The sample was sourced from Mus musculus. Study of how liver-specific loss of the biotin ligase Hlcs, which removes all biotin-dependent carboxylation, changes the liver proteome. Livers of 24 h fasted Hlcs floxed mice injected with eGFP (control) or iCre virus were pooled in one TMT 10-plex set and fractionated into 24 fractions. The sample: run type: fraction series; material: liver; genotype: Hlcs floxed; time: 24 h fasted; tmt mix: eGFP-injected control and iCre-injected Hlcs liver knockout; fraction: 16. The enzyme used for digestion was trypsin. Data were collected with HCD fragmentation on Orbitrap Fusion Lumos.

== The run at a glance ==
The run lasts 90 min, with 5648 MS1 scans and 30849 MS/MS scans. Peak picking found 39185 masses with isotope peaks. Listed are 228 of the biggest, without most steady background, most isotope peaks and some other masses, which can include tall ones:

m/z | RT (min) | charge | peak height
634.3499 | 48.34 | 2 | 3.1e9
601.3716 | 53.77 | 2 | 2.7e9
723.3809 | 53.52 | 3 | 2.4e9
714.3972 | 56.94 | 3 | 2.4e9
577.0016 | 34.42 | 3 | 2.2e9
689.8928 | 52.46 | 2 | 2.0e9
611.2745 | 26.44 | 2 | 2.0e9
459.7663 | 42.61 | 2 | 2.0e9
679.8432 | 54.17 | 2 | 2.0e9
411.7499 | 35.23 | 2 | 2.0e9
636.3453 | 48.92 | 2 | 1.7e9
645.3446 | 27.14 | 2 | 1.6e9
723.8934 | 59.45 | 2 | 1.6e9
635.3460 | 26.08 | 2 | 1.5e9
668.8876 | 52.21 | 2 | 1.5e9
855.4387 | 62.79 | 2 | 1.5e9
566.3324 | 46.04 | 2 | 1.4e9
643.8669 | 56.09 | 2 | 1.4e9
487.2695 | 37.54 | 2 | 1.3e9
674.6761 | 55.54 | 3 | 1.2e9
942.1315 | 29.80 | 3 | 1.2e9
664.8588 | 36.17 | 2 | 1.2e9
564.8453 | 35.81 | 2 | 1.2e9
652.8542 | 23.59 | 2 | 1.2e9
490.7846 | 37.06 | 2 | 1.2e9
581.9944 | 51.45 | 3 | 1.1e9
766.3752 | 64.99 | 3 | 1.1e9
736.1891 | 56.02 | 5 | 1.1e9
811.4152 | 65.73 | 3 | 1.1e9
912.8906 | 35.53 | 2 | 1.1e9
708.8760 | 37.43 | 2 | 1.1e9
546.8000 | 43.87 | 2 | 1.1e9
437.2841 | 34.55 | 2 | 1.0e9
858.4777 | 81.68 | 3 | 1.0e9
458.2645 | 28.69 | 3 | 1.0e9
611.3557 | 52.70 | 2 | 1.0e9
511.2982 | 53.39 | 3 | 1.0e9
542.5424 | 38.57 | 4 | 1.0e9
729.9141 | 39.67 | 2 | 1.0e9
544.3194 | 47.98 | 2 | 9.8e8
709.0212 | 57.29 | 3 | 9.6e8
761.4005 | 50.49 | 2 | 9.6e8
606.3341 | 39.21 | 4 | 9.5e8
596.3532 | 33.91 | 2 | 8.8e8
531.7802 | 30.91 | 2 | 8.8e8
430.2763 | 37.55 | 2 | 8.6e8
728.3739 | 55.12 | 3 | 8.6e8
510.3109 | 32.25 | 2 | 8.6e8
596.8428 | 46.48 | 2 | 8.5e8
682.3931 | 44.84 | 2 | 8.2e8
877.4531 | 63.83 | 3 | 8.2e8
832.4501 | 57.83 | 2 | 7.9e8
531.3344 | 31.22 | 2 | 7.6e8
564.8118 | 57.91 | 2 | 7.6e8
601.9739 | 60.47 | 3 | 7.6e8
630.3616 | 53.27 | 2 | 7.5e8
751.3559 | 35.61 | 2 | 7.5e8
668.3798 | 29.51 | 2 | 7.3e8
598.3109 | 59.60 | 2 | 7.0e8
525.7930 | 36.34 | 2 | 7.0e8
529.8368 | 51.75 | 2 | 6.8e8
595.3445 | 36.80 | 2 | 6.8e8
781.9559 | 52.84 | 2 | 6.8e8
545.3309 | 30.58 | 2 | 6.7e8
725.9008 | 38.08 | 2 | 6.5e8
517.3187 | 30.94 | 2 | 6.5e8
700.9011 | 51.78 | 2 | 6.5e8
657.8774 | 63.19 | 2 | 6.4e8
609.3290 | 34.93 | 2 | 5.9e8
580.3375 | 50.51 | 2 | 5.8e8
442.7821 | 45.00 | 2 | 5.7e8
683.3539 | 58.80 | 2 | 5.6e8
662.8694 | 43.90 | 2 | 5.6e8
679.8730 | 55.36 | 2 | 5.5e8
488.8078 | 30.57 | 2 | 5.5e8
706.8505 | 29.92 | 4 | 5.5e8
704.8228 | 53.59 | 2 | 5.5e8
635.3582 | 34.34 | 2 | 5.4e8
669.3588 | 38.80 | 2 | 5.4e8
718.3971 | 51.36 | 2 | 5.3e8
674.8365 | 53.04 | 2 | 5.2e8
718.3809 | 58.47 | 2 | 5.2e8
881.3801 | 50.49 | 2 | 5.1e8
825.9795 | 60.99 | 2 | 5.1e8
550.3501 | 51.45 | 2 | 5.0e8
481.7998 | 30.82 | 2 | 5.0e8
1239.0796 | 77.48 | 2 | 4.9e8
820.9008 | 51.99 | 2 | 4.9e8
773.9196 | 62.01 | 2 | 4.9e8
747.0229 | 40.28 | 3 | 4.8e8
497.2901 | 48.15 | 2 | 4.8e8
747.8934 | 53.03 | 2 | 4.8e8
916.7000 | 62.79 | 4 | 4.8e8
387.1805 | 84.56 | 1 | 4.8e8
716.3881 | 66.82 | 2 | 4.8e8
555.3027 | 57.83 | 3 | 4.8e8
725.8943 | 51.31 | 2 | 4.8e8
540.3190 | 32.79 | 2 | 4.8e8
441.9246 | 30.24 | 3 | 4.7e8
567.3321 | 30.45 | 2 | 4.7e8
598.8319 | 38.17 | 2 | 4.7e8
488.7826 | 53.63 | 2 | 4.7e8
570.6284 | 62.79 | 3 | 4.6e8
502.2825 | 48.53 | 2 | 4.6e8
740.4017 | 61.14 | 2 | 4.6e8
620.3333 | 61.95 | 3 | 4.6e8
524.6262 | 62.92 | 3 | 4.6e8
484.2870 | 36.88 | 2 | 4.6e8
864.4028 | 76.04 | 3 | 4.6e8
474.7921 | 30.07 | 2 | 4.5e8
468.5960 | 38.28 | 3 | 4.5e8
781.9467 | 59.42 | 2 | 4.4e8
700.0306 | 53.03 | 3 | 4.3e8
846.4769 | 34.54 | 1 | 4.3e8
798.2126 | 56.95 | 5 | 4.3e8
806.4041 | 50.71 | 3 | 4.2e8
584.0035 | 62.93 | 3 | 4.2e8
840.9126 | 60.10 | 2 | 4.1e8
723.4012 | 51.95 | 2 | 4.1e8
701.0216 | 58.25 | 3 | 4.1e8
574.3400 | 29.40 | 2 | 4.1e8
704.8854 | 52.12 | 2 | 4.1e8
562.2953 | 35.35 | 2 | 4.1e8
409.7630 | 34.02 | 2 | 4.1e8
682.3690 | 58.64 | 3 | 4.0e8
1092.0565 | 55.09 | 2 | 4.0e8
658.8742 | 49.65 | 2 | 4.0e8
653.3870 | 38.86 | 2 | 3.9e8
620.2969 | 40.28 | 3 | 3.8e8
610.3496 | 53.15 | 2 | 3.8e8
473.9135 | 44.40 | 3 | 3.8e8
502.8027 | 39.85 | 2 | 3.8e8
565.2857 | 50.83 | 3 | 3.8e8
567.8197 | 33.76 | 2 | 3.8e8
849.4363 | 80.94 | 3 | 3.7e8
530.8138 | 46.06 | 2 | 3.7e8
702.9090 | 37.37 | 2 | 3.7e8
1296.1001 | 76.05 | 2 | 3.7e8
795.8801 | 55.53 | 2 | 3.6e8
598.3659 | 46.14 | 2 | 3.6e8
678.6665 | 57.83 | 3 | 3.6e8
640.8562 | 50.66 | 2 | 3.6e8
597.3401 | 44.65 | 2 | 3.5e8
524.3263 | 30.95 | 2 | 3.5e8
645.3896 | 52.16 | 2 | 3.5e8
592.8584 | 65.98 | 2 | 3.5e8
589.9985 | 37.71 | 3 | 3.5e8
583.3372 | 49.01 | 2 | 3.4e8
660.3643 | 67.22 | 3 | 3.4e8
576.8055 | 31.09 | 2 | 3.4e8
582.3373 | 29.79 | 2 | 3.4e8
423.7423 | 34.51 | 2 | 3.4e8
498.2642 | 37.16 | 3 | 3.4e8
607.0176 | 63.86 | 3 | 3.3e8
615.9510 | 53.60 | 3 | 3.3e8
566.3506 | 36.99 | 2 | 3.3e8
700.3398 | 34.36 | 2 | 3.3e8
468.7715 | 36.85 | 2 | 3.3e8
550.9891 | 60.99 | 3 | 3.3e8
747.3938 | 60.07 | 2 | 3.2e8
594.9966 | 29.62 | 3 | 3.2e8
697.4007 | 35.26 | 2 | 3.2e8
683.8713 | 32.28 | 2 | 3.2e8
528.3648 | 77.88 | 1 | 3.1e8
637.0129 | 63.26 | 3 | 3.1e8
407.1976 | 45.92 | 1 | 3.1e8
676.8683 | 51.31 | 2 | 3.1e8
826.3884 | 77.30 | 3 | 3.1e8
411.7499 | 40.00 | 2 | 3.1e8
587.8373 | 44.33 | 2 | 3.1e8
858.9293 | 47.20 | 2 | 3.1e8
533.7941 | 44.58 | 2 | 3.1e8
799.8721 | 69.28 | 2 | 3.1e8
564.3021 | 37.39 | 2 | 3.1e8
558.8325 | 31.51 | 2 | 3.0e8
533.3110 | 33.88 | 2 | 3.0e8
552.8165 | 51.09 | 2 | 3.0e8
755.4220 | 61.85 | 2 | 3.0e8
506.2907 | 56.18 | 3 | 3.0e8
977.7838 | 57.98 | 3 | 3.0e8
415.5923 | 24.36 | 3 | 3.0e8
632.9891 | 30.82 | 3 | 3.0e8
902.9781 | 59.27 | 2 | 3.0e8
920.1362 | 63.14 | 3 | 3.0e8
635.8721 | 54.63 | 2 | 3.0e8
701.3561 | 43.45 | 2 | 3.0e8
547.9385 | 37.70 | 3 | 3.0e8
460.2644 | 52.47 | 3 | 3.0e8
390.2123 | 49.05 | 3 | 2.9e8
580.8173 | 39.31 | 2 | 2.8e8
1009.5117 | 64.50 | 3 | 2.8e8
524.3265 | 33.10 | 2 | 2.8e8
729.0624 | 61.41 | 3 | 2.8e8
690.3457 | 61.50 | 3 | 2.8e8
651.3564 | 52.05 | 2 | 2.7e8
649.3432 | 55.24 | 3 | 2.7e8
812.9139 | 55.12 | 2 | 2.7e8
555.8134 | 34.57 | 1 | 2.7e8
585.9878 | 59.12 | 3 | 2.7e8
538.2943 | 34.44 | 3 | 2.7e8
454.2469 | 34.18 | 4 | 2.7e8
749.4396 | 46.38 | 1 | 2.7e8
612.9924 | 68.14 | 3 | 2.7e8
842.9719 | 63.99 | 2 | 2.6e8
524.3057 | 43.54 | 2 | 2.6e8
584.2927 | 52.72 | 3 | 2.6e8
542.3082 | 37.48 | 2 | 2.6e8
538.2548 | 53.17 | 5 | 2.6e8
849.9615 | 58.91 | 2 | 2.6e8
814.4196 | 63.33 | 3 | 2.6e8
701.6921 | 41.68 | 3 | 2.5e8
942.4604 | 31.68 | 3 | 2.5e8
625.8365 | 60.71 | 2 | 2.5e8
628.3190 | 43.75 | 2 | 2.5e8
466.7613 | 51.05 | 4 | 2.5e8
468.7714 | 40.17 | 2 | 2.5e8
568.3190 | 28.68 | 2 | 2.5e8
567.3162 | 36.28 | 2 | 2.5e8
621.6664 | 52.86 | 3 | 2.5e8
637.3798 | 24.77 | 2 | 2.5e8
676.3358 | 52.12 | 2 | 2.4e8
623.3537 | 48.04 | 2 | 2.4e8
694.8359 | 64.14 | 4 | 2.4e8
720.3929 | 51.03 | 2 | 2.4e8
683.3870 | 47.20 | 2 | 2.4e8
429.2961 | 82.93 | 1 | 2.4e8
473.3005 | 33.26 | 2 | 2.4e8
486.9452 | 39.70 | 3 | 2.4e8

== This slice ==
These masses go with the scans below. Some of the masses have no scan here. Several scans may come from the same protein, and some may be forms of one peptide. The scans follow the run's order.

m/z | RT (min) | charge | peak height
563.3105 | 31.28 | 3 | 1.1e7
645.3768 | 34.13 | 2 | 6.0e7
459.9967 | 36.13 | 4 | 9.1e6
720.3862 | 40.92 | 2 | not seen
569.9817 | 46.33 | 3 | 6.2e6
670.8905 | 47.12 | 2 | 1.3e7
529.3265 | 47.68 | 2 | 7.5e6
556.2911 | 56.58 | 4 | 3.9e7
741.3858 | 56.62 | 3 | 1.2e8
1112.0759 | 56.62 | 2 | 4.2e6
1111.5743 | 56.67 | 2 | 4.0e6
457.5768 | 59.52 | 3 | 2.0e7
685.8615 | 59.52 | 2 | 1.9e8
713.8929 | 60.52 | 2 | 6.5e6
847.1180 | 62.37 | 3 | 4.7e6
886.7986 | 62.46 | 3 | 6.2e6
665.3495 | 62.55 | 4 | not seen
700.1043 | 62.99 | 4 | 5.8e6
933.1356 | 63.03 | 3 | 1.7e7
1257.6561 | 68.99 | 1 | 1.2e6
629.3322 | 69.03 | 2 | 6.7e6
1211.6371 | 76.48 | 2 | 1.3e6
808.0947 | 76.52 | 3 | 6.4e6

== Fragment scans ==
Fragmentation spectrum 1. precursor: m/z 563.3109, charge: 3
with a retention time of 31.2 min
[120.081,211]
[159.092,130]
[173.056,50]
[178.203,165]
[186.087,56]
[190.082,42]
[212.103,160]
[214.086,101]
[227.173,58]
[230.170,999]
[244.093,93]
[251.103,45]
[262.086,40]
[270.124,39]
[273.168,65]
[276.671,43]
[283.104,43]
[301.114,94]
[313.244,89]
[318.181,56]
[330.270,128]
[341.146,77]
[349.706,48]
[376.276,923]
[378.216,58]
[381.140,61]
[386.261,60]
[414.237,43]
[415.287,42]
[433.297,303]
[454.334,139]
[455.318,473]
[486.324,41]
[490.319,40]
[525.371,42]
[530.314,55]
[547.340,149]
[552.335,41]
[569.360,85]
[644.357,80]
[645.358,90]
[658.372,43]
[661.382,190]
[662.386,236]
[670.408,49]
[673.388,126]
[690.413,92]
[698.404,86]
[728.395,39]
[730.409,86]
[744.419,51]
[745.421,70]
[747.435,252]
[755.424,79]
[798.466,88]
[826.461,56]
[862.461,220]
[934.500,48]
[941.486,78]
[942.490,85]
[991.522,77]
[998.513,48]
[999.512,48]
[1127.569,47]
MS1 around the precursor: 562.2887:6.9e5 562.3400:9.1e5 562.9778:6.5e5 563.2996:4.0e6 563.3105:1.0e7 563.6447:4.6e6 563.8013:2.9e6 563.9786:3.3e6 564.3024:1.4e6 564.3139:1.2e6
Top hit: unidentified

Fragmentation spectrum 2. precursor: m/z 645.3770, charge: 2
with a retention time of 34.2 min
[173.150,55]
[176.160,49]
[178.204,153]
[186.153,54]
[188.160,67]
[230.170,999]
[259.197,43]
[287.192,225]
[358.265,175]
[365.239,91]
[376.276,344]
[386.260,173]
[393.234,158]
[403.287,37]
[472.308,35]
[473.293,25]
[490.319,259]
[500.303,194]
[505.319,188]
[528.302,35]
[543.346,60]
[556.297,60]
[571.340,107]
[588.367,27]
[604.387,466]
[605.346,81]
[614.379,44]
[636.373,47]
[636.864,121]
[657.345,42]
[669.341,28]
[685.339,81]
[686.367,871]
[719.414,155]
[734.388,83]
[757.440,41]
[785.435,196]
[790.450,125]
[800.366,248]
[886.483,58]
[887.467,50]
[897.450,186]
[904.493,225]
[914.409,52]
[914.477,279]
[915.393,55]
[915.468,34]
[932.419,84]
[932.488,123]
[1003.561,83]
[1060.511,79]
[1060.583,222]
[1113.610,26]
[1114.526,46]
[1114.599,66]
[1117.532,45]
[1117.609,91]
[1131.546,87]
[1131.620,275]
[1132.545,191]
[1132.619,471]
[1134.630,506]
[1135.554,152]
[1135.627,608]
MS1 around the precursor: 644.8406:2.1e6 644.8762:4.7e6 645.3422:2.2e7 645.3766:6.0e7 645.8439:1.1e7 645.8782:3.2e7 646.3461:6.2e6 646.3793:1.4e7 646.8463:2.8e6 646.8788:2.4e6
Top hit: [TMT6plex]-GVNADVEK[TMT6plex]
Assignment confidence: 99%
Other possibilities: none in contention
Assigned peaks: 376.276 (y1 +K[TMT6plex]), 505.319 (y2 +E), 604.387 (y3 +V), 719.414 (y4 +D), 790.450 (y5 +A), 904.493 (y6 +N), 1003.561 (y7 +V), 287.192 (b1 +[TMT6plex]-G), 386.260 (b2 +V), 500.303 (b3 +N), 571.340 (b4 +A), 686.367 (b5 +D), 785.435 (b6 +V), 914.477 (b7 +E), 886.483 (y6-H2O), 887.467 (y6-NH3), 669.341 (b5-NH3), 897.450 (b7-NH3), 259.197 (a1), 358.265 (a2), 472.308 (a3), 543.346 (a4), 757.440 (a6), 636.373 (p-H2O^2), 636.864 (p-NH3^2), 230.170 (intact tag)

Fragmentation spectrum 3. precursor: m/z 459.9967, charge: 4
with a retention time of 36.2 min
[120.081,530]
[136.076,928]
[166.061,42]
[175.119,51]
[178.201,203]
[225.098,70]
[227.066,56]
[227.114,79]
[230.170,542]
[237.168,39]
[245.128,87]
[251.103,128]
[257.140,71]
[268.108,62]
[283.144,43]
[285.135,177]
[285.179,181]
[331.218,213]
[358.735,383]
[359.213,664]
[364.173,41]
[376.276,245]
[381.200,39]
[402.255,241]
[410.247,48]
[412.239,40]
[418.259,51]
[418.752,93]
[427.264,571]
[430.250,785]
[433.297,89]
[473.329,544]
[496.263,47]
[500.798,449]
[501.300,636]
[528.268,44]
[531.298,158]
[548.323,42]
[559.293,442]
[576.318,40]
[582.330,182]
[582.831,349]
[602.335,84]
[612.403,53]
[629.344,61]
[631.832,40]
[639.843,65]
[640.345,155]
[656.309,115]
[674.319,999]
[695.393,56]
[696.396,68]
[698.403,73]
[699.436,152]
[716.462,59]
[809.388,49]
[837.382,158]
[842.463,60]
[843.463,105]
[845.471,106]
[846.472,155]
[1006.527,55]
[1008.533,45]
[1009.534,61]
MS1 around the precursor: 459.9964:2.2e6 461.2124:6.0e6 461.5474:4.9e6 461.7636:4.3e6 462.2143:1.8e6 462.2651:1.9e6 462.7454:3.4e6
Top hit: [TMT6plex]-EAEN[Deamidated]YFHSRPK[TMT6plex]
Assignment confidence: 99%
Other possibilities: none in contention
Assigned peaks: 376.276 (y1 +K[TMT6plex]), 473.329 (y2 +P), 237.168 (y2^2), 716.462 (y4 +SR), 358.735 (y4^2), 427.264 (y5^2 +H), 285.179 (y5^3), 500.798 (y6^2 +F), 582.330 (y7^2 +Y), 639.843 (y8^2 +N[Deamidated]), 359.213 (b1 +[TMT6plex]-E), 430.250 (b2 +A), 559.293 (b3 +E), 674.319 (b4 +N[Deamidated]), 837.382 (b5 +Y), 612.403 (y3-NH3), 699.436 (y4-NH3), 418.259 (y5-H2O^2), 418.752 (y5-NH3^2), 412.239 (b2-H2O), 656.309 (b4-H2O), 331.218 (a1), 402.255 (a2), 531.298 (a3), 809.388 (a5), 225.098 (int. HS), 257.140 (int. FH-CO), 285.135 (int. FH), 381.200 (int. HSR), 528.268 (int. FHSR), 120.081 (imm(F)), 136.076 (imm(Y)), 230.170 (intact tag)

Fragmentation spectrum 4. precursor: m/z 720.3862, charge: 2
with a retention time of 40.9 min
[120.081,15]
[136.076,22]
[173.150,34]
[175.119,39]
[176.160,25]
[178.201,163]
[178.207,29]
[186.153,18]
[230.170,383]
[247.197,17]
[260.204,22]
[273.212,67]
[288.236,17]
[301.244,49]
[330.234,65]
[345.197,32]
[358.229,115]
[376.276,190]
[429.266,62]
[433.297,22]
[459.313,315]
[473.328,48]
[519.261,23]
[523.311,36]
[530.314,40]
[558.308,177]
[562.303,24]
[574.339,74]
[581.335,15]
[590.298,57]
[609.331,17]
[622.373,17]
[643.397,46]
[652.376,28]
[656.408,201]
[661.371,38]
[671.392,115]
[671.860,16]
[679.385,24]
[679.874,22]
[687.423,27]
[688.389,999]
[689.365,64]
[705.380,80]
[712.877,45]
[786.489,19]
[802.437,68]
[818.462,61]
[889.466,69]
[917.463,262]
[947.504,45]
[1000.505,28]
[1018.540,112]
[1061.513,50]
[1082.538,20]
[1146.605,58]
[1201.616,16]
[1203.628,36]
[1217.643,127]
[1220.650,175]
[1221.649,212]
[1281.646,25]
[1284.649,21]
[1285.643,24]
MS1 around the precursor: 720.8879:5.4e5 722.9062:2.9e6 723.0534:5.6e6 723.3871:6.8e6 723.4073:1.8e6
Top hit: [TMT6plex]-QAEIMDM[Oxidation]K[TMT6plex]
Assignment confidence: 99%
Other possibilities: none in contention
Assigned peaks: 376.276 (y1 +K[TMT6plex]), 523.311 (y2 +M[Oxidation]), 1082.538 (y7), 358.229 (b1 +[TMT6plex]-Q), 429.266 (b2 +A), 558.308 (b3 +E), 671.392 (b4 +I), 802.437 (b5 +M), 917.463 (b6 +D), 459.313 (y2-CH4SO), 574.339 (y3-CH4SO), 705.380 (y4-CH4SO), 818.462 (y5-CH4SO), 947.504 (y6-CH4SO), 1018.540 (y7-CH4SO), 330.234 (a1), 530.314 (a3), 643.397 (a4), 889.466 (a6), 688.389 (p-CH4SO^2), 230.170 (intact tag)

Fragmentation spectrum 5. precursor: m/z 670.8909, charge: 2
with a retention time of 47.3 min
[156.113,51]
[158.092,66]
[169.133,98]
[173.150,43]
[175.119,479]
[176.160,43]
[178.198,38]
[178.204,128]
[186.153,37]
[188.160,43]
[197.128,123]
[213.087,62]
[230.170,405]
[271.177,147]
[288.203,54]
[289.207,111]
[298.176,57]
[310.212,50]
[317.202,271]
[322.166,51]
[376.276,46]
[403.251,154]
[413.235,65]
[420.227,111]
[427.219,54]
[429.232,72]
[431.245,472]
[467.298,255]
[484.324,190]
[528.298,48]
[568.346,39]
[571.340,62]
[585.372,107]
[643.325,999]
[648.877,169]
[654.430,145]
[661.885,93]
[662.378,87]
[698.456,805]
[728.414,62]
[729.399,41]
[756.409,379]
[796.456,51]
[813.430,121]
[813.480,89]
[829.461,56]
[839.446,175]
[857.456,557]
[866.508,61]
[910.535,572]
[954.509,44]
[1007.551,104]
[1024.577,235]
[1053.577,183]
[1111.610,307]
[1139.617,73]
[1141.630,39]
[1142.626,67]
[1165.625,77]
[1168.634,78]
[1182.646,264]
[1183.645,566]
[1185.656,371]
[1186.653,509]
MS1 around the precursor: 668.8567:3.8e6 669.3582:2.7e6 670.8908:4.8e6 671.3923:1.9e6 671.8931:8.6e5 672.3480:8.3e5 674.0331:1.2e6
Top hit: [TMT6plex]-SNPDITPVLR
Assignment confidence: 99%
Other possibilities: none in contention
Assigned peaks: 175.119 (y1 +R), 288.203 (y2 +L), 484.324 (y4 +PV), 585.372 (y5 +T), 698.456 (y6 +I), 813.480 (y7 +D), 910.535 (y8 +P), 1024.577 (y9 +N), 317.202 (b1 +[TMT6plex]-S), 431.245 (b2 +N), 528.298 (b3 +P), 643.325 (b4 +D), 756.409 (b5 +I), 857.456 (b6 +T), 954.509 (b7 +P), 1053.577 (b8 +V), 158.092 (y1-NH3), 271.177 (y2-NH3), 467.298 (y4-NH3), 568.346 (y5-NH3), 796.456 (y7-NH3), 1007.551 (y9-NH3), 413.235 (b2-H2O), 839.446 (b6-H2O), 289.207 (a1), 403.251 (a2), 728.414 (a5), 829.461 (a6), 661.885 (p-H2O^2), 662.378 (p-NH3^2), 169.133 (int. PV-CO), 197.128 (int. PV), 213.087 (int. PD), 298.176 (int. TPV), 310.212 (int. PVL), 427.219 (int. PDIT), 230.170 (intact tag)

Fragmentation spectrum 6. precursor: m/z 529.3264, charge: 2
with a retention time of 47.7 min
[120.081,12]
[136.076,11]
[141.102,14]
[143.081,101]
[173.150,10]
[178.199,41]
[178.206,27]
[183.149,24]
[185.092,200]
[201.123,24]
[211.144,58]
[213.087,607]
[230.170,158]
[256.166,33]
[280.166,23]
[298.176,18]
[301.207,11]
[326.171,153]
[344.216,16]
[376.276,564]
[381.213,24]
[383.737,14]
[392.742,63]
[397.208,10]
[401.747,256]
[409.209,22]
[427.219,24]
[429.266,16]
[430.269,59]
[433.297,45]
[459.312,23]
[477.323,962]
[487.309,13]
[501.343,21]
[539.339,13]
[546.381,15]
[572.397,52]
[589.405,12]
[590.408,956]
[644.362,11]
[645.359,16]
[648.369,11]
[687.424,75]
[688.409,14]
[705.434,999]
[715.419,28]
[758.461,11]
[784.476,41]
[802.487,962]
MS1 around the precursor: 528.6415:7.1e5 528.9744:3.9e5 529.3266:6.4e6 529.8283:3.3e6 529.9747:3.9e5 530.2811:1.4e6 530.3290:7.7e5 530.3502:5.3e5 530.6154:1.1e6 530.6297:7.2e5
Top hit: AALPDLTK[TMT6plex]
Assignment confidence: 99%
Other possibilities: none in contention
Assigned peaks: 376.276 (y1 +K[TMT6plex]), 477.323 (y2 +T), 590.408 (y3 +L), 705.434 (y4 +D), 802.487 (y5 +P), 401.747 (y5^2), 143.081 (b2 +AA), 256.166 (b3 +L), 459.312 (y2-H2O), 572.397 (y3-H2O), 687.424 (y4-H2O), 688.409 (y4-NH3), 344.216 (y4-H2O^2), 784.476 (y5-H2O), 392.742 (y5-H2O^2), 183.149 (int. LP-CO), 185.092 (int. PD-CO), 211.144 (int. LP), 213.087 (int. PD), 326.171 (int. LPD), 397.208 (int. ALPD), 427.219 (int. PDLT), 230.170 (intact tag)

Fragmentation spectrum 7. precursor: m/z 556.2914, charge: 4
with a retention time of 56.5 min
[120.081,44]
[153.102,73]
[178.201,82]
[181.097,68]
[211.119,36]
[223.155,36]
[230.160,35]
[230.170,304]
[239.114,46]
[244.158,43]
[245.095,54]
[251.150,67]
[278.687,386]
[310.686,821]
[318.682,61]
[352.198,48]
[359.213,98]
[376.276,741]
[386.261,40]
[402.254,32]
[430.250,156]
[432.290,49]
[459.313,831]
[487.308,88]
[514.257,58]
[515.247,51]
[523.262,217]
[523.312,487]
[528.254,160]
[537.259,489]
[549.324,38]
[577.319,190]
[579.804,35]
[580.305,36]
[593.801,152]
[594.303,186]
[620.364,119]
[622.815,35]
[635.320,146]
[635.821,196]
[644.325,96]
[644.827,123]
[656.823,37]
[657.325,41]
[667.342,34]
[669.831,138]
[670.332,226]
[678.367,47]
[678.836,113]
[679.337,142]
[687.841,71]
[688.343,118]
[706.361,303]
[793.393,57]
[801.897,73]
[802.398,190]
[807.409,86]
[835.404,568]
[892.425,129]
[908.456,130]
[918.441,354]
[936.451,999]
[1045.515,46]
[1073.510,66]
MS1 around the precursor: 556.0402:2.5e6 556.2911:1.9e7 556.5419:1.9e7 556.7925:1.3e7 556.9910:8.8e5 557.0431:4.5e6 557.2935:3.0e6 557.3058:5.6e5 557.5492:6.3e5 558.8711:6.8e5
Top hit: [TMT6plex]-EAFEETHLTSLDPM[Oxidation]K[TMT6plex]
Assignment confidence: 99%
Other possibilities: none in contention
Assigned peaks: 376.276 (y1 +K[TMT6plex]), 523.312 (y2 +M[Oxidation]), 620.364 (y3 +P), 310.686 (y3^2), 359.213 (b1 +[TMT6plex]-E), 430.250 (b2 +A), 577.319 (b3 +F), 706.361 (b4 +E), 835.404 (b5 +E), 936.451 (b6 +T), 1073.510 (b7 +H), 537.259 (b7^2), 593.801 (b8^2 +L), 644.325 (b9^2 +T), 687.841 (b10^2 +S), 801.897 (b12^2 +LD), 459.313 (y2-CH4SO), 278.687 (y3-CH4SO^2), 918.441 (b6-H2O), 528.254 (b7-H2O^2), 635.320 (b9-H2O^2), 678.836 (b10-H2O^2), 402.254 (a2), 549.324 (a3), 678.367 (a4), 807.409 (a5), 908.456 (a6), 1045.515 (a7), 211.119 (int. TH-CO), 223.155 (int. HL-CO), 239.114 (int. TH), 245.095 (int. PM[Oxidation]), 251.150 (int. HL), 352.198 (int. THL), 120.081 (imm(F)), 230.170 (intact tag), 594.303 (b8^2 13C), 635.821 (b9-H2O^2 13C), 644.827 (b9^2 13C), 679.337 (b10-H2O^2 13C), 688.343 (b10^2 13C)

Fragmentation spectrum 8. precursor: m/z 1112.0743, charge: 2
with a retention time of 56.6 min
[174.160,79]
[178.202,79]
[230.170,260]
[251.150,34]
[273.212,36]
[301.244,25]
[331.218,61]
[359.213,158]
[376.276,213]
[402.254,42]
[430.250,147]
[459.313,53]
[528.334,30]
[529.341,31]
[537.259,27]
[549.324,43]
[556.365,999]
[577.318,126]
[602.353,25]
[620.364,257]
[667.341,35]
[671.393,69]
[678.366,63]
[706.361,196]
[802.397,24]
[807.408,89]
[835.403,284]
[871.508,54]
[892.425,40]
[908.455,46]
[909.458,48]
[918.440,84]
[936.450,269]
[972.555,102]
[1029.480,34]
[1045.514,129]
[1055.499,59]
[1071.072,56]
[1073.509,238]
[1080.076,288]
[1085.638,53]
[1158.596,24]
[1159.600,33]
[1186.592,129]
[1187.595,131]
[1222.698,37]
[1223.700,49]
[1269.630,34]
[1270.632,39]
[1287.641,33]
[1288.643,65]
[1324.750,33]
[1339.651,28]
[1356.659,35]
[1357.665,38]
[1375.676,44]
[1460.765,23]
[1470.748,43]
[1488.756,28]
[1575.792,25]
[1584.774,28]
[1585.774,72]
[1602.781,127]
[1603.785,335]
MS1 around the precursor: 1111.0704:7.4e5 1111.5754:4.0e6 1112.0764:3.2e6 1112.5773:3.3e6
Top hit: [TMT6plex]-EAFEETHLTSLDPM[Oxidation]K[TMT6plex] picked at isotope +1
Assignment confidence: 95%
Other possibilities: none in contention
Assigned peaks: 376.276 (y1 +K[TMT6plex]), 620.364 (y3 +PM[Oxidation]), 359.213 (b1 +[TMT6plex]-E), 430.250 (b2 +A), 577.318 (b3 +F), 706.361 (b4 +E), 835.403 (b5 +E), 936.450 (b6 +T), 1073.509 (b7 +H), 537.259 (b7^2), 1186.592 (b8 +L), 1287.641 (b9 +T), 1602.781 (b12 +SLD), 459.313 (y2-CH4SO), 556.365 (y3-CH4SO), 602.353 (y3-H2O), 671.393 (y4-CH4SO), 871.508 (y6-CH4SO), 972.555 (y7-CH4SO), 1085.638 (y8-CH4SO), 1222.698 (y9-CH4SO), 918.440 (b6-H2O), 1055.499 (b7-H2O), 1269.630 (b9-H2O), 1356.659 (b10-H2O), 1584.774 (b12-H2O), 331.218 (a1), 402.254 (a2), 549.324 (a3), 678.366 (a4), 807.408 (a5), 908.455 (a6), 1045.514 (a7), 1158.596 (a8), 251.150 (int. HL), 230.170 (intact tag), 909.458 (a6 13C), 1159.600 (a8 13C), 1187.595 (b8 13C), 1223.700 (y9-CH4SO 13C), 1270.632 (b9-H2O 13C), 1288.643 (b9 13C), 1357.665 (b10-H2O 13C), 1585.774 (b12-H2O 13C), 1603.785 (b12 13C)

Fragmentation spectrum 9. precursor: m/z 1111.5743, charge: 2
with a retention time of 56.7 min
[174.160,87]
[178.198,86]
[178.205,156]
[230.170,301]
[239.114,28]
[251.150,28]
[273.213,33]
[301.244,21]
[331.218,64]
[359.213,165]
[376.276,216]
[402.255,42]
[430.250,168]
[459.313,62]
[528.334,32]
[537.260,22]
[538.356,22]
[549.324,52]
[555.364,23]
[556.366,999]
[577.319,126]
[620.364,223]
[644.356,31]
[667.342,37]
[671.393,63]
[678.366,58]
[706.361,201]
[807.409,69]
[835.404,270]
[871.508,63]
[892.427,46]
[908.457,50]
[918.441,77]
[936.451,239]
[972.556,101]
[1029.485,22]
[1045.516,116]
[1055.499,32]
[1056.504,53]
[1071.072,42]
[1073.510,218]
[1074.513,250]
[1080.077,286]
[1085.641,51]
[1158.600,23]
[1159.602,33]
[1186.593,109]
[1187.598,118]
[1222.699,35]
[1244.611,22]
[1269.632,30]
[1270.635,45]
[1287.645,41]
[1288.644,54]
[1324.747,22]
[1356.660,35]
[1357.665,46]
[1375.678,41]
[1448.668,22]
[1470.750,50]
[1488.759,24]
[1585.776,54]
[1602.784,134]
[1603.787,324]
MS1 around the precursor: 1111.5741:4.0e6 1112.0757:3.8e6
The same neutral mass as scan 7, at another charge and at about the same time. Shared peaks include that scan's b3, b4, b5, b6, b7, b7^2, y1 and y3.
Top hit: [TMT6plex]-EAFEETHLTSLDPM[Oxidation]K[TMT6plex]
Assignment confidence: 99%
Other possibilities: none in contention
Assigned peaks: 376.276 (y1 +K[TMT6plex]), 620.364 (y3 +PM[Oxidation]), 359.213 (b1 +[TMT6plex]-E), 430.250 (b2 +A), 577.319 (b3 +F), 706.361 (b4 +E), 835.404 (b5 +E), 936.451 (b6 +T), 1073.510 (b7 +H), 537.260 (b7^2), 1186.593 (b8 +L), 1287.645 (b9 +T), 1602.784 (b12 +SLD), 459.313 (y2-CH4SO), 556.366 (y3-CH4SO), 671.393 (y4-CH4SO), 871.508 (y6-CH4SO), 972.556 (y7-CH4SO), 1085.641 (y8-CH4SO), 1222.699 (y9-CH4SO), 918.441 (b6-H2O), 1055.499 (b7-H2O), 1269.632 (b9-H2O), 1356.660 (b10-H2O), 331.218 (a1), 402.255 (a2), 549.324 (a3), 678.366 (a4), 807.409 (a5), 908.457 (a6), 1045.516 (a7), 1158.600 (a8), 230.170 (intact tag), 1074.513 (b7 13C), 1159.602 (a8 13C), 1187.598 (b8 13C), 1270.635 (b9-H2O 13C), 1288.644 (b9 13C), 1357.665 (b10-H2O 13C)

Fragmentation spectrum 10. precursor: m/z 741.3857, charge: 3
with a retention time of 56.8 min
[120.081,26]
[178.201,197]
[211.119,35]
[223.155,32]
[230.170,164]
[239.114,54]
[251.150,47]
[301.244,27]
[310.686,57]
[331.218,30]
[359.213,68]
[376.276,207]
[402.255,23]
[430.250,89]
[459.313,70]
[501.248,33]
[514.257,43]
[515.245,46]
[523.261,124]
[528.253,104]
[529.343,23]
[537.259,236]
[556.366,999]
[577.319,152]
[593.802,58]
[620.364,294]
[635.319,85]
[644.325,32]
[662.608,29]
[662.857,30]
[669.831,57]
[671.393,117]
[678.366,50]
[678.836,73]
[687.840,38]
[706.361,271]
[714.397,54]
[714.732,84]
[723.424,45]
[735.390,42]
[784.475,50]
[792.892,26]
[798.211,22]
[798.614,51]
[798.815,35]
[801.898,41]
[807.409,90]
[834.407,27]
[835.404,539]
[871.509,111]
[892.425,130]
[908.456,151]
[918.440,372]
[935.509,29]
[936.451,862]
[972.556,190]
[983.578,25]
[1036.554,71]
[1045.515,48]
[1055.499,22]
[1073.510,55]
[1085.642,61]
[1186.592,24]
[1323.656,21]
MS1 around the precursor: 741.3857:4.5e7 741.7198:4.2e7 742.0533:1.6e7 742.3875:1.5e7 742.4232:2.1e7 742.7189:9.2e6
The same neutral mass as scan 7, at another charge and at about the same time. Shared peaks include scan 7's b7^2, b8^2, b9^2, b10^2, b12^2, y1, y3 and y3^2.
Top hit: [TMT6plex]-EAFEETHLTSLDPM[Oxidation]K[TMT6plex]
Assignment confidence: 99%
Other possibilities: none in contention
Assigned peaks: 376.276 (y1 +K[TMT6plex]), 620.364 (y3 +PM[Oxidation]), 310.686 (y3^2), 735.390 (y4 +D), 935.509 (y6 +SL), 1036.554 (y7 +T), 359.213 (b1 +[TMT6plex]-E), 430.250 (b2 +A), 577.319 (b3 +F), 706.361 (b4 +E), 835.404 (b5 +E), 936.451 (b6 +T), 1073.510 (b7 +H), 537.259 (b7^2), 1186.592 (b8 +L), 593.802 (b8^2), 644.325 (b9^2 +T), 687.840 (b10^2 +S), 801.898 (b12^2 +LD), 459.313 (y2-CH4SO), 556.366 (y3-CH4SO), 671.393 (y4-CH4SO), 784.475 (y5-CH4SO), 871.509 (y6-CH4SO), 972.556 (y7-CH4SO), 1085.642 (y8-CH4SO), 918.440 (b6-H2O), 1055.499 (b7-H2O), 528.253 (b7-H2O^2), 635.319 (b9-H2O^2), 678.836 (b10-H2O^2), 792.892 (b12-H2O^2), 331.218 (a1), 402.255 (a2), 678.366 (a4), 807.409 (a5), 908.456 (a6), 1045.515 (a7), 211.119 (int. TH-CO), 223.155 (int. HL-CO), 239.114 (int. TH), 251.150 (int. HL), 120.081 (imm(F)), 230.170 (intact tag)

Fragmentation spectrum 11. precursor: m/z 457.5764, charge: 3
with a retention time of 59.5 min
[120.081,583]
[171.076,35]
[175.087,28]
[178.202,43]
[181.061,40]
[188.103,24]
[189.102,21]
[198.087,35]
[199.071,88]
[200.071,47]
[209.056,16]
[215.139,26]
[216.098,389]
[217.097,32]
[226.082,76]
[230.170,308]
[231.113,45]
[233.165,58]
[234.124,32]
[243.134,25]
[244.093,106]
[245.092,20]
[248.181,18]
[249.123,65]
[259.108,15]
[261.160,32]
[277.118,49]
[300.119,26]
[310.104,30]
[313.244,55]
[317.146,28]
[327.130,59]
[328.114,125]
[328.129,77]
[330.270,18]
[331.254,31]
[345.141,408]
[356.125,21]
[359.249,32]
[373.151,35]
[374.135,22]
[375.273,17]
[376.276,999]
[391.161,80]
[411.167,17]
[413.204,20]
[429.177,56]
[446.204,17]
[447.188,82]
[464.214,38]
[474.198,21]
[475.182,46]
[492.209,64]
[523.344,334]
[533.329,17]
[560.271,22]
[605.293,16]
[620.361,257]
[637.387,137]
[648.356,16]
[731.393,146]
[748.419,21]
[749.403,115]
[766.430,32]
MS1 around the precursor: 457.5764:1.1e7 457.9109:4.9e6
Top hit: TNEFLENFK[TMT6plex]
Assignment confidence: 99%
Other possibilities: none in contention
Assigned peaks: 376.276 (y1 +K[TMT6plex]), 523.344 (y2 +F), 637.387 (y3 +N), 766.430 (y4 +E), 216.098 (b2 +TN), 345.141 (b3 +E), 492.209 (b4 +F), 605.293 (b5 +L), 359.249 (y1-NH3), 620.361 (y3-NH3), 748.419 (y4-H2O), 749.403 (y4-NH3), 198.087 (b2-H2O), 199.071 (b2-NH3), 327.130 (b3-H2O), 328.114 (b3-NH3), 474.198 (b4-H2O), 475.182 (b4-NH3), 188.103 (a2), 317.146 (a3), 464.214 (a4), 215.139 (int. LE-CO), 226.082 (int. NE-H2O), 233.165 (int. FL-CO), 243.134 (int. LE), 244.093 (int. NE), 249.123 (int. EF-CO), 259.108 (int. EF-H2O), 261.160 (int. FL), 277.118 (int. EF), 373.151 (int. NEF-H2O), 391.161 (int. NEF), 120.081 (imm(F)), 230.170 (intact tag)

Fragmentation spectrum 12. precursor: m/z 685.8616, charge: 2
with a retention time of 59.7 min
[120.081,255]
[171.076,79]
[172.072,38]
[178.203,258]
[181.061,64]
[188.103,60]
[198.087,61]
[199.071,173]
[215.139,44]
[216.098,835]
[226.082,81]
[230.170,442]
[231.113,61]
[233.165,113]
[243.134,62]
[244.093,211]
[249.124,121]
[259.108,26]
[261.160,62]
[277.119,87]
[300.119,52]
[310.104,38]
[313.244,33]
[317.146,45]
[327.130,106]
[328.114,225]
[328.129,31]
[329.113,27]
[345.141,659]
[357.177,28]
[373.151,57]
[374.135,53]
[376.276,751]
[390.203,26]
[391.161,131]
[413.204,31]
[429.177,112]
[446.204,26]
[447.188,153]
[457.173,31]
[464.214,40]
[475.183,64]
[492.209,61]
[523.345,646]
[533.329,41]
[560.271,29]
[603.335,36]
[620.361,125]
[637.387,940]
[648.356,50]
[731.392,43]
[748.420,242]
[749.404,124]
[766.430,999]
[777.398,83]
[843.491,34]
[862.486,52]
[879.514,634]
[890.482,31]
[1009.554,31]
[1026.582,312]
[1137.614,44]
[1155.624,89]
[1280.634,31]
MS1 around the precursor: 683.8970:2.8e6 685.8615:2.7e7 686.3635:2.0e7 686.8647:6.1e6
The same neutral mass as scan 11, at another charge and at about the same time. Shared peaks include that scan's b2, b3, b4, y1, y2, y3 and y4.
Top hit: TNEFLENFK[TMT6plex]
Assignment confidence: 99%
Other possibilities: none in contention
Assigned peaks: 376.276 (y1 +K[TMT6plex]), 523.345 (y2 +F), 637.387 (y3 +N), 766.430 (y4 +E), 879.514 (y5 +L), 1026.582 (y6 +F), 1155.624 (y7 +E), 216.098 (b2 +TN), 345.141 (b3 +E), 492.209 (b4 +F), 620.361 (y3-NH3), 748.420 (y4-H2O), 749.404 (y4-NH3), 862.486 (y5-NH3), 1009.554 (y6-NH3), 1137.614 (y7-H2O), 198.087 (b2-H2O), 199.071 (b2-NH3), 327.130 (b3-H2O), 328.114 (b3-NH3), 475.183 (b4-NH3), 188.103 (a2), 317.146 (a3), 464.214 (a4), 215.139 (int. LE-CO), 226.082 (int. NE-H2O), 233.165 (int. FL-CO), 243.134 (int. LE), 244.093 (int. NE), 249.124 (int. EF-CO), 259.108 (int. EF-H2O), 261.160 (int. FL), 277.119 (int. EF), 357.177 (int. LEN), 373.151 (int. NEF-H2O), 390.203 (int. EFL), 391.161 (int. NEF), 120.081 (imm(F)), 230.170 (intact tag)

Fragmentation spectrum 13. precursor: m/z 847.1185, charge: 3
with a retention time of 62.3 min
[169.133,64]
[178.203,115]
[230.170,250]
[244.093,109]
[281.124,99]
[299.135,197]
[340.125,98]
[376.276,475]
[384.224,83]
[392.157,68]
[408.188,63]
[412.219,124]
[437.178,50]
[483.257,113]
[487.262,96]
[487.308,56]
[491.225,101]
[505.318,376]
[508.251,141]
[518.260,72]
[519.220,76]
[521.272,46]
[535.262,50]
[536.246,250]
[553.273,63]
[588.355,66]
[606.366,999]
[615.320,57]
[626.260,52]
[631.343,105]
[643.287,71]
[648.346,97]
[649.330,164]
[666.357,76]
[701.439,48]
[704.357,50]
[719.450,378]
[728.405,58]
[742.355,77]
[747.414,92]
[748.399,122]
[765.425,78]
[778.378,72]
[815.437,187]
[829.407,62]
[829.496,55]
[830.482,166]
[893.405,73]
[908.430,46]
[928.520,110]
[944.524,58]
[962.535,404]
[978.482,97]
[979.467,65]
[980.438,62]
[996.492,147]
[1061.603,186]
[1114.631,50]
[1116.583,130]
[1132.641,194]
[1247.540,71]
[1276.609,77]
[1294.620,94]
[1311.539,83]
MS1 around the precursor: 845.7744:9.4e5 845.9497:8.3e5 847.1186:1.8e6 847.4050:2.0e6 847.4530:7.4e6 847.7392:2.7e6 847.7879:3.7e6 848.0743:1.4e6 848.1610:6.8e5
Top hit: QGNGPVLVC[Carbamidomethyl]APSNIAVDQLTEK[TMT6plex]
Assignment confidence: 99%
Other possibilities: none in contention
Assigned peaks: 376.276 (y1 +K[TMT6plex]), 505.318 (y2 +E), 606.366 (y3 +T), 719.450 (y4 +L), 962.535 (y6 +DQ), 1061.603 (y7 +V), 1132.641 (y8 +A), 553.273 (b6), 666.357 (b7 +L), 765.425 (b8 +V), 996.492 (b10 +C[Carbamidomethyl]A), 1294.620 (b13 +PSN), 487.308 (y2-H2O), 588.355 (y3-H2O), 701.439 (y4-H2O), 829.496 (y5-H2O), 830.482 (y5-NH3), 944.524 (y6-H2O), 1114.631 (y8-H2O), 340.125 (b4-NH3), 437.178 (b5-NH3), 535.262 (b6-H2O), 536.246 (b6-NH3), 648.346 (b7-H2O), 649.330 (b7-NH3), 747.414 (b8-H2O), 748.399 (b8-NH3), 908.430 (b9-NH3), 978.482 (b10-H2O), 979.467 (b10-NH3), 1276.609 (b13-H2O), 244.093 (int. DQ), 281.124 (int. PSN-H2O), 299.135 (int. PSN), 412.219 (int. PSNI), 483.257 (int. PSNIA), 230.170 (intact tag)

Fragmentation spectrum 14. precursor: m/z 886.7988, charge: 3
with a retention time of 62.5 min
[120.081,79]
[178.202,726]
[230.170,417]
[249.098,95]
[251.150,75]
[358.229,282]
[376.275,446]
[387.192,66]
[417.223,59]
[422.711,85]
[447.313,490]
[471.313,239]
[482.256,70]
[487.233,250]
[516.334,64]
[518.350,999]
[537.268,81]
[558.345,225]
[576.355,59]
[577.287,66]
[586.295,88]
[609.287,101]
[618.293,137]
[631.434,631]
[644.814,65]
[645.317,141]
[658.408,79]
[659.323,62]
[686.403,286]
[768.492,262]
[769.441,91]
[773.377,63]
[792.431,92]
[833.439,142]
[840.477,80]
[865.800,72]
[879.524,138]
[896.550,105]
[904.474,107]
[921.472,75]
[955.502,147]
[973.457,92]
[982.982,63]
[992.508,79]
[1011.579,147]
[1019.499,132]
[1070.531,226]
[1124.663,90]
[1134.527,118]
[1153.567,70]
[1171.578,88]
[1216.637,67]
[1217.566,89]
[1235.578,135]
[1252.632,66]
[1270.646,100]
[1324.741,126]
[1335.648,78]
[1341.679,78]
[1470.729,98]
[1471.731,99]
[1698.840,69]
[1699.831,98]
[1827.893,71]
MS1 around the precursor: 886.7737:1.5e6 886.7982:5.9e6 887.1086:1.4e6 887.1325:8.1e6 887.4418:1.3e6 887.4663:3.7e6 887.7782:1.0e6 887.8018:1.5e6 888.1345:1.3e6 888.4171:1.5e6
Top hit: [TMT6plex]-QISQM[Oxidation]ADDTVAELDQHLAAK[TMT6plex]
Assignment confidence: 99%
Other possibilities: none in contention
Assigned peaks: 376.275 (y1 +K[TMT6plex]), 447.313 (y2 +A), 518.350 (y3 +A), 631.434 (y4 +L), 768.492 (y5 +H), 896.550 (y6 +Q), 1011.579 (y7 +D), 1124.663 (y8 +L), 1324.741 (y10 +AE), 358.229 (b1 +[TMT6plex]-Q), 471.313 (b2 +I), 558.345 (b3 +S), 686.403 (b4 +Q), 833.439 (b5 +M[Oxidation]), 904.474 (b6 +A), 1019.499 (b7 +D), 1134.527 (b8 +D), 1235.578 (b9 +T), 879.524 (y6-NH3), 769.441 (b5-CH4SO), 840.477 (b6-CH4SO), 955.502 (b7-CH4SO), 1070.531 (b8-CH4SO), 1171.578 (b9-CH4SO), 1217.566 (b9-H2O), 1270.646 (b10-CH4SO), 1341.679 (b11-CH4SO), 1470.729 (b12-CH4SO), 1698.840 (b14-CH4SO), 658.408 (a4), 251.150 (int. HL), 230.170 (intact tag), 1471.731 (b12-CH4SO 13C), 1699.831 (b14-CH4SO 13C)

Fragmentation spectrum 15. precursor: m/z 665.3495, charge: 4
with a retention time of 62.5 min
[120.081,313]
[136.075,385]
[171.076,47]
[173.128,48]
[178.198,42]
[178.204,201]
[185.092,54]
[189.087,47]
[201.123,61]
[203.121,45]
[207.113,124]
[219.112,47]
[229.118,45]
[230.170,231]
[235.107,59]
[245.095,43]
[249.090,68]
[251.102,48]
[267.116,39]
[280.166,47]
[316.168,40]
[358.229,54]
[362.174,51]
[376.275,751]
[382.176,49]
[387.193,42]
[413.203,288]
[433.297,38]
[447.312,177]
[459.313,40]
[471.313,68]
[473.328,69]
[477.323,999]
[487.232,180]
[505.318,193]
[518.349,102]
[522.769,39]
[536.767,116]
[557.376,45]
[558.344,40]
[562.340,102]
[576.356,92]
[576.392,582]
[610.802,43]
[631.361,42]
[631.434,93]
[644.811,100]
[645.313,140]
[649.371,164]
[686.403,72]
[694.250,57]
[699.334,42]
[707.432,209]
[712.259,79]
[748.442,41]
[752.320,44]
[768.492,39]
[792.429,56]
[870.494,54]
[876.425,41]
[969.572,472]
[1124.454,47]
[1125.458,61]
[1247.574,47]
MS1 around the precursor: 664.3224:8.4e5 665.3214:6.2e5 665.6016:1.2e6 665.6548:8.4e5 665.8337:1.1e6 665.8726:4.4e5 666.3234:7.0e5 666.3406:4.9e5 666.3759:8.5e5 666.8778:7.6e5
Same neutral mass as scan 14, at another charge and at about the same time. The peaks in common include that scan's b2, b3, b4, y1, y2, y3, y4 and y5.
Top hit: [TMT6plex]-QISQM[Oxidation]ADDTVAELDQHLAAK[TMT6plex]
Assignment confidence: 90%
Other possibilities: none in contention
Assigned peaks: 376.275 (y1 +K[TMT6plex]), 447.312 (y2 +A), 518.349 (y3 +A), 631.434 (y4 +L), 768.492 (y5 +H), 358.229 (b1 +[TMT6plex]-Q), 471.313 (b2 +I), 558.344 (b3 +S), 686.403 (b4 +Q), 230.170 (intact tag)

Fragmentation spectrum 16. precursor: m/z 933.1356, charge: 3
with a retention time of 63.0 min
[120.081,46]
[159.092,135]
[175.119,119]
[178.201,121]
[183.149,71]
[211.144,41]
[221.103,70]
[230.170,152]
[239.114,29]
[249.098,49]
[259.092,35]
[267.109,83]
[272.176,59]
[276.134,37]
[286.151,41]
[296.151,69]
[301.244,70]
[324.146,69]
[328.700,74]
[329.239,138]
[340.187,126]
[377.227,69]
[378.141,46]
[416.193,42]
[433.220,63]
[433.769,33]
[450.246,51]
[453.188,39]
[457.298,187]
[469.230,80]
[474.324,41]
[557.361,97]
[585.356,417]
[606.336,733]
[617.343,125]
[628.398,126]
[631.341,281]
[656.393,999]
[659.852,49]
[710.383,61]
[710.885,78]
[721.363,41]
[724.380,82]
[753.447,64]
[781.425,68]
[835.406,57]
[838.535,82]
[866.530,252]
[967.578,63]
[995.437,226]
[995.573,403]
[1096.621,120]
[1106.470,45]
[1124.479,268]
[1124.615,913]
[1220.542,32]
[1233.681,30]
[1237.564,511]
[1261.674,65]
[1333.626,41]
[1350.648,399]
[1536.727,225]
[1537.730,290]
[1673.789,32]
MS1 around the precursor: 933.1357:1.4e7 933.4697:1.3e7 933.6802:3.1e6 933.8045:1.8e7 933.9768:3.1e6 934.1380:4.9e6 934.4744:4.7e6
Top hit: [TMT6plex]-VQQAPIEEHWIIEC[Carbamidomethyl]NDGVFQR
Assignment confidence: 99%
Other possibilities: none in contention
Assigned peaks: 175.119 (y1 +R), 450.246 (y3 +FQ), 606.336 (y5 +GV), 721.363 (y6 +D), 835.406 (y7 +N), 995.437 (y8 +C[Carbamidomethyl]), 1124.479 (y9 +E), 1237.564 (y10 +I), 1350.648 (y11 +I), 1536.727 (y12 +W), 1673.789 (y13 +H), 329.239 (b1 +[TMT6plex]-V), 457.298 (b2 +Q), 585.356 (b3 +Q), 656.393 (b4 +A), 753.447 (b5 +P), 866.530 (b6 +I), 995.573 (b7 +E), 1124.615 (b8 +E), 1261.674 (b9 +H), 631.341 (b9^2), 724.380 (b10^2 +W), 286.151 (y2-NH3), 433.220 (y3-NH3), 1106.470 (y9-H2O), 1220.542 (y10-NH3), 1333.626 (y11-NH3), 301.244 (a1), 557.361 (a3), 628.398 (a4), 838.535 (a6), 967.578 (a7), 1096.621 (a8), 1233.681 (a9), 183.149 (int. PI-CO), 211.144 (int. PI), 239.114 (int. EH-CO), 249.098 (int. EH-H2O), 259.092 (int. EE), 267.109 (int. EH), 276.134 (int. FQ), 296.151 (int. HW-CO), 324.146 (int. HW), 340.187 (int. PIE), 453.188 (int. EHW), 469.230 (int. PIEE), 120.081 (imm(F)), 159.092 (imm(W)), 230.170 (intact tag), 1537.730 (y12 13C)

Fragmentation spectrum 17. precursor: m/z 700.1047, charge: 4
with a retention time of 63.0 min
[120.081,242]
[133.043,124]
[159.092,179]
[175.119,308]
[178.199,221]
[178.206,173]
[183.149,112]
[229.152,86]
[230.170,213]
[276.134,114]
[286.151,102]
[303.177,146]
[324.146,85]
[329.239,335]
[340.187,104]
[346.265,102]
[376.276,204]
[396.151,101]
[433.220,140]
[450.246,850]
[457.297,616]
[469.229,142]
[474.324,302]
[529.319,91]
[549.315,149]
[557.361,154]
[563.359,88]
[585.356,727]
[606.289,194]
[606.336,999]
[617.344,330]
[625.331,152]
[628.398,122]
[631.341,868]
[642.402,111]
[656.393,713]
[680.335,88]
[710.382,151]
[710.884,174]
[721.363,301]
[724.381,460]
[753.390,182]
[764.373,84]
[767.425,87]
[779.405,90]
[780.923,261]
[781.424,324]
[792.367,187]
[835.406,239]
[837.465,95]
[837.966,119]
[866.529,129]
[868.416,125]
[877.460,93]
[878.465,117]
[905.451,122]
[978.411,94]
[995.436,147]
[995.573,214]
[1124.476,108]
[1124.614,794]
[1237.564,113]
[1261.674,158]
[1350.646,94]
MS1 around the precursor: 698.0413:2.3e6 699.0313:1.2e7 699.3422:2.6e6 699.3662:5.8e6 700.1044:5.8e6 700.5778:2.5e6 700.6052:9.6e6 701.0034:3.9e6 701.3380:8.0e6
The same neutral mass as scan 16, at another charge and at about the same time. Recurring here: scan 16's y3, y5, y6, y7, y8, y9, y10 and y11.
Top hit: [TMT6plex]-VQQAPIEEHWIIEC[Carbamidomethyl]NDGVFQR
Assignment confidence: 99%
Other possibilities: none in contention
Assigned peaks: 175.119 (y1 +R), 303.177 (y2 +Q), 450.246 (y3 +F), 549.315 (y4 +V), 606.336 (y5 +G), 721.363 (y6 +D), 835.406 (y7 +N), 995.436 (y8 +C[Carbamidomethyl]), 1124.476 (y9 +E), 1237.564 (y10 +I), 1350.646 (y11 +I), 329.239 (b1 +[TMT6plex]-V), 457.297 (b2 +Q), 585.356 (b3 +Q), 656.393 (b4 +A), 866.529 (b6 +PI), 995.573 (b7 +E), 1124.614 (b8 +E), 1261.674 (b9 +H), 631.341 (b9^2), 724.381 (b10^2 +W), 780.923 (b11^2 +I), 837.465 (b12^2 +I), 286.151 (y2-NH3), 433.220 (y3-NH3), 978.411 (y8-NH3), 557.361 (a3), 628.398 (a4), 276.134 (int. FQ), 324.146 (int. HW), 340.187 (int. PIE), 396.151 (int. EEH), 469.229 (int. PIEE), 606.289 (int. PIEEH), 792.367 (int. PIEEHW), 120.081 (imm(F)), 133.043 (imm(C(cam))), 159.092 (imm(W)), 230.170 (intact tag), 781.424 (b11^2 13C), 837.966 (b12^2 13C)

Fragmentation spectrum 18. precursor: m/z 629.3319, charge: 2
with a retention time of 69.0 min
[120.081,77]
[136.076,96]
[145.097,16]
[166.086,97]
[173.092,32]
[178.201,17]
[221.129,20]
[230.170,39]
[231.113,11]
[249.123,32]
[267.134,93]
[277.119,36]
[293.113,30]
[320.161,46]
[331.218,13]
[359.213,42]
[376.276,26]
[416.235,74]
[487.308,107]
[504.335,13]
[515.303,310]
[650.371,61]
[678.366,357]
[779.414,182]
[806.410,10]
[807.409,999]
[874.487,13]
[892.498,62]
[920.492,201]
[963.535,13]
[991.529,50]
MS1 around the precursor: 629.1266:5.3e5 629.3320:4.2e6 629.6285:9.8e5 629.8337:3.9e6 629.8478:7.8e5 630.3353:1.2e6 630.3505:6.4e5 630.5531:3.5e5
Top hit: [TMT6plex]-EGVYELATF
Assignment confidence: 99%
Other possibilities: none in contention
Assigned peaks: 166.086 (y1 +F), 267.134 (y2 +T), 359.213 (b1 +[TMT6plex]-E), 416.235 (b2 +G), 515.303 (b3 +V), 678.366 (b4 +Y), 807.409 (b5 +E), 920.492 (b6 +L), 991.529 (b7 +A), 249.123 (y2-H2O), 320.161 (y3-H2O), 331.218 (a1), 487.308 (a3), 650.371 (a4), 779.414 (a5), 892.498 (a6), 963.535 (a7), 145.097 (int. AT-CO), 173.092 (int. AT), 293.113 (int. YE), 120.081 (imm(F)), 136.076 (imm(Y)), 230.170 (intact tag)

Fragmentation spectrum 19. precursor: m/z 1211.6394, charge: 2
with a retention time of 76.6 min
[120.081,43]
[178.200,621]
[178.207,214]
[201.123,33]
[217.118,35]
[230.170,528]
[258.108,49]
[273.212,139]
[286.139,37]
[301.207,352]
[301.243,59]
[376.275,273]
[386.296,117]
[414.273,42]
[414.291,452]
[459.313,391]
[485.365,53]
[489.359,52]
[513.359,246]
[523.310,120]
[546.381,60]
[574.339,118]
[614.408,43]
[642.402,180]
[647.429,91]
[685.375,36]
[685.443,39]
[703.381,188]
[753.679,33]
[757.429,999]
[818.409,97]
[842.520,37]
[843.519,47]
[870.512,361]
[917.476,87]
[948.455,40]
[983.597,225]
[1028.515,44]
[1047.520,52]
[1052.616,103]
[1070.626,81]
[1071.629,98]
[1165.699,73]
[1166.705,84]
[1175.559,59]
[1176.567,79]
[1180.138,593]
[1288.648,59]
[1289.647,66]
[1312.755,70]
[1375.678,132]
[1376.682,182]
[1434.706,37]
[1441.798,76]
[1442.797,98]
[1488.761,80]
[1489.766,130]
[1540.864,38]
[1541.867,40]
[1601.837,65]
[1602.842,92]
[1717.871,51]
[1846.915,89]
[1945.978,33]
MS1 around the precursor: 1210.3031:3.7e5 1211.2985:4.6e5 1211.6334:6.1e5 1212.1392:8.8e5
Top hit: [TMT6plex]-ALVEDIISLEEVDEDM[Oxidation]K[TMT6plex]
Assignment confidence: 99%
Other possibilities: none in contention
Assigned peaks: 376.275 (y1 +K[TMT6plex]), 523.310 (y2 +M[Oxidation]), 301.207 (b1 +[TMT6plex]-A), 414.291 (b2 +L), 513.359 (b3 +V), 642.402 (b4 +E), 757.429 (b5 +D), 870.512 (b6 +I), 983.597 (b7 +I), 1070.626 (b8 +S), 1312.755 (b10 +LE), 1441.798 (b11 +E), 1540.864 (b12 +V), 459.313 (y2-CH4SO), 574.339 (y3-CH4SO), 703.381 (y4-CH4SO), 818.409 (y5-CH4SO), 917.476 (y6-CH4SO), 1175.559 (y8-CH4SO), 1288.648 (y9-CH4SO), 1375.678 (y10-CH4SO), 1488.761 (y11-CH4SO), 1601.837 (y12-CH4SO), 1052.616 (b8-H2O), 1165.699 (b9-H2O), 273.212 (a1), 386.296 (a2), 485.365 (a3), 614.408 (a4), 842.520 (a6), 201.123 (int. IS), 230.170 (intact tag), 1071.629 (b8 13C), 1166.705 (b9-H2O 13C), 1176.567 (y8-CH4SO 13C), 1289.647 (y9-CH4SO 13C), 1376.682 (y10-CH4SO 13C), 1442.797 (b11 13C), 1489.766 (y11-CH4SO 13C), 1541.867 (b12 13C), 1602.842 (y12-CH4SO 13C)

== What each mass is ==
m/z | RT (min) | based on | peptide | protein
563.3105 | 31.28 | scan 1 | unknown | -
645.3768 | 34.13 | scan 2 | [TMT6plex]-GVNADVEK[TMT6plex] | Dnajc3
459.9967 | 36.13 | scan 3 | [TMT6plex]-EAEN[Deamidated]YFHSRPK[TMT6plex] | Pnpo
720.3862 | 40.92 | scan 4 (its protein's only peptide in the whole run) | [TMT6plex]-QAEIMDM[Oxidation]K[TMT6plex] | Chmp2a (rests on one peptide)
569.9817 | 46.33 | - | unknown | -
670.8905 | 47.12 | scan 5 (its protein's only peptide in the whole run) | [TMT6plex]-SNPDITPVLR | Hsd17b2 (rests on one peptide)
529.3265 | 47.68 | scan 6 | AALPDLTK[TMT6plex] | Dnajc3
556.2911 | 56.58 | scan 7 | [TMT6plex]-EAFEETHLTSLDPM[Oxidation]K[TMT6plex] | Pnpo
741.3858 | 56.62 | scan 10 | [TMT6plex]-EAFEETHLTSLDPM[Oxidation]K[TMT6plex] | Pnpo
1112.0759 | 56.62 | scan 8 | [TMT6plex]-EAFEETHLTSLDPM[Oxidation]K[TMT6plex] picked at isotope +1 | Pnpo
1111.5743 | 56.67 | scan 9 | [TMT6plex]-EAFEETHLTSLDPM[Oxidation]K[TMT6plex] | Pnpo
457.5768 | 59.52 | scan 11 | TNEFLENFK[TMT6plex] | Nipsnap3b
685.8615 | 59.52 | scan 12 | TNEFLENFK[TMT6plex] | Nipsnap3b
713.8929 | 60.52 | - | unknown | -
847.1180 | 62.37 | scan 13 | QGNGPVLVC[Carbamidomethyl]APSNIAVDQLTEK[TMT6plex] | Upf1
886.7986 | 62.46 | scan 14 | [TMT6plex]-QISQM[Oxidation]ADDTVAELDQHLAAK[TMT6plex] | Mrrf
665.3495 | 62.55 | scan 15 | [TMT6plex]-QISQM[Oxidation]ADDTVAELDQHLAAK[TMT6plex] | Mrrf
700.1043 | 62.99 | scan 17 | [TMT6plex]-VQQAPIEEHWIIEC[Carbamidomethyl]NDGVFQR | Gamt
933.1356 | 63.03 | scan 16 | [TMT6plex]-VQQAPIEEHWIIEC[Carbamidomethyl]NDGVFQR | Gamt
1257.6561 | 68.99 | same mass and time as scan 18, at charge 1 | [TMT6plex]-EGVYELATF | Nipsnap3b
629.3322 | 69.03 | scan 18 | [TMT6plex]-EGVYELATF | Nipsnap3b
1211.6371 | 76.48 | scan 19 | [TMT6plex]-ALVEDIISLEEVDEDM[Oxidation]K[TMT6plex] | Mrrf
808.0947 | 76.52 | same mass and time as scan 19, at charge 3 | [TMT6plex]-ALVEDIISLEEVDEDM[Oxidation]K[TMT6plex] | Mrrf

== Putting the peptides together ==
- Scans 2 and 6: 2 peptides of DnaJ homolog subfamily C member 3 (Dnajc3, Q91YW3). These scans cover residues 32-39 and 89-96 of its 504 residues.
- Scans 3, 7, 8, 9 and 10: 2 peptides of Pyridoxine-5'-phosphate oxidase (Pnpo, Q91XF0). These scans cover residues 46-60 and 153-163 of its 261 residues.
- Scans 11, 12 and 18: 2 peptides of Protein NipSnap homolog 3B (Nipsnap3b, Q9CQE1). These scans cover residues 49-57 and 143-151 of its 247 residues.
- Scans 14, 15 and 19: 2 peptides of Ribosome-recycling factor, mitochondrial (Mrrf, Q9D6S7). These scans cover residues 77-93 and 237-256 of its 262 residues.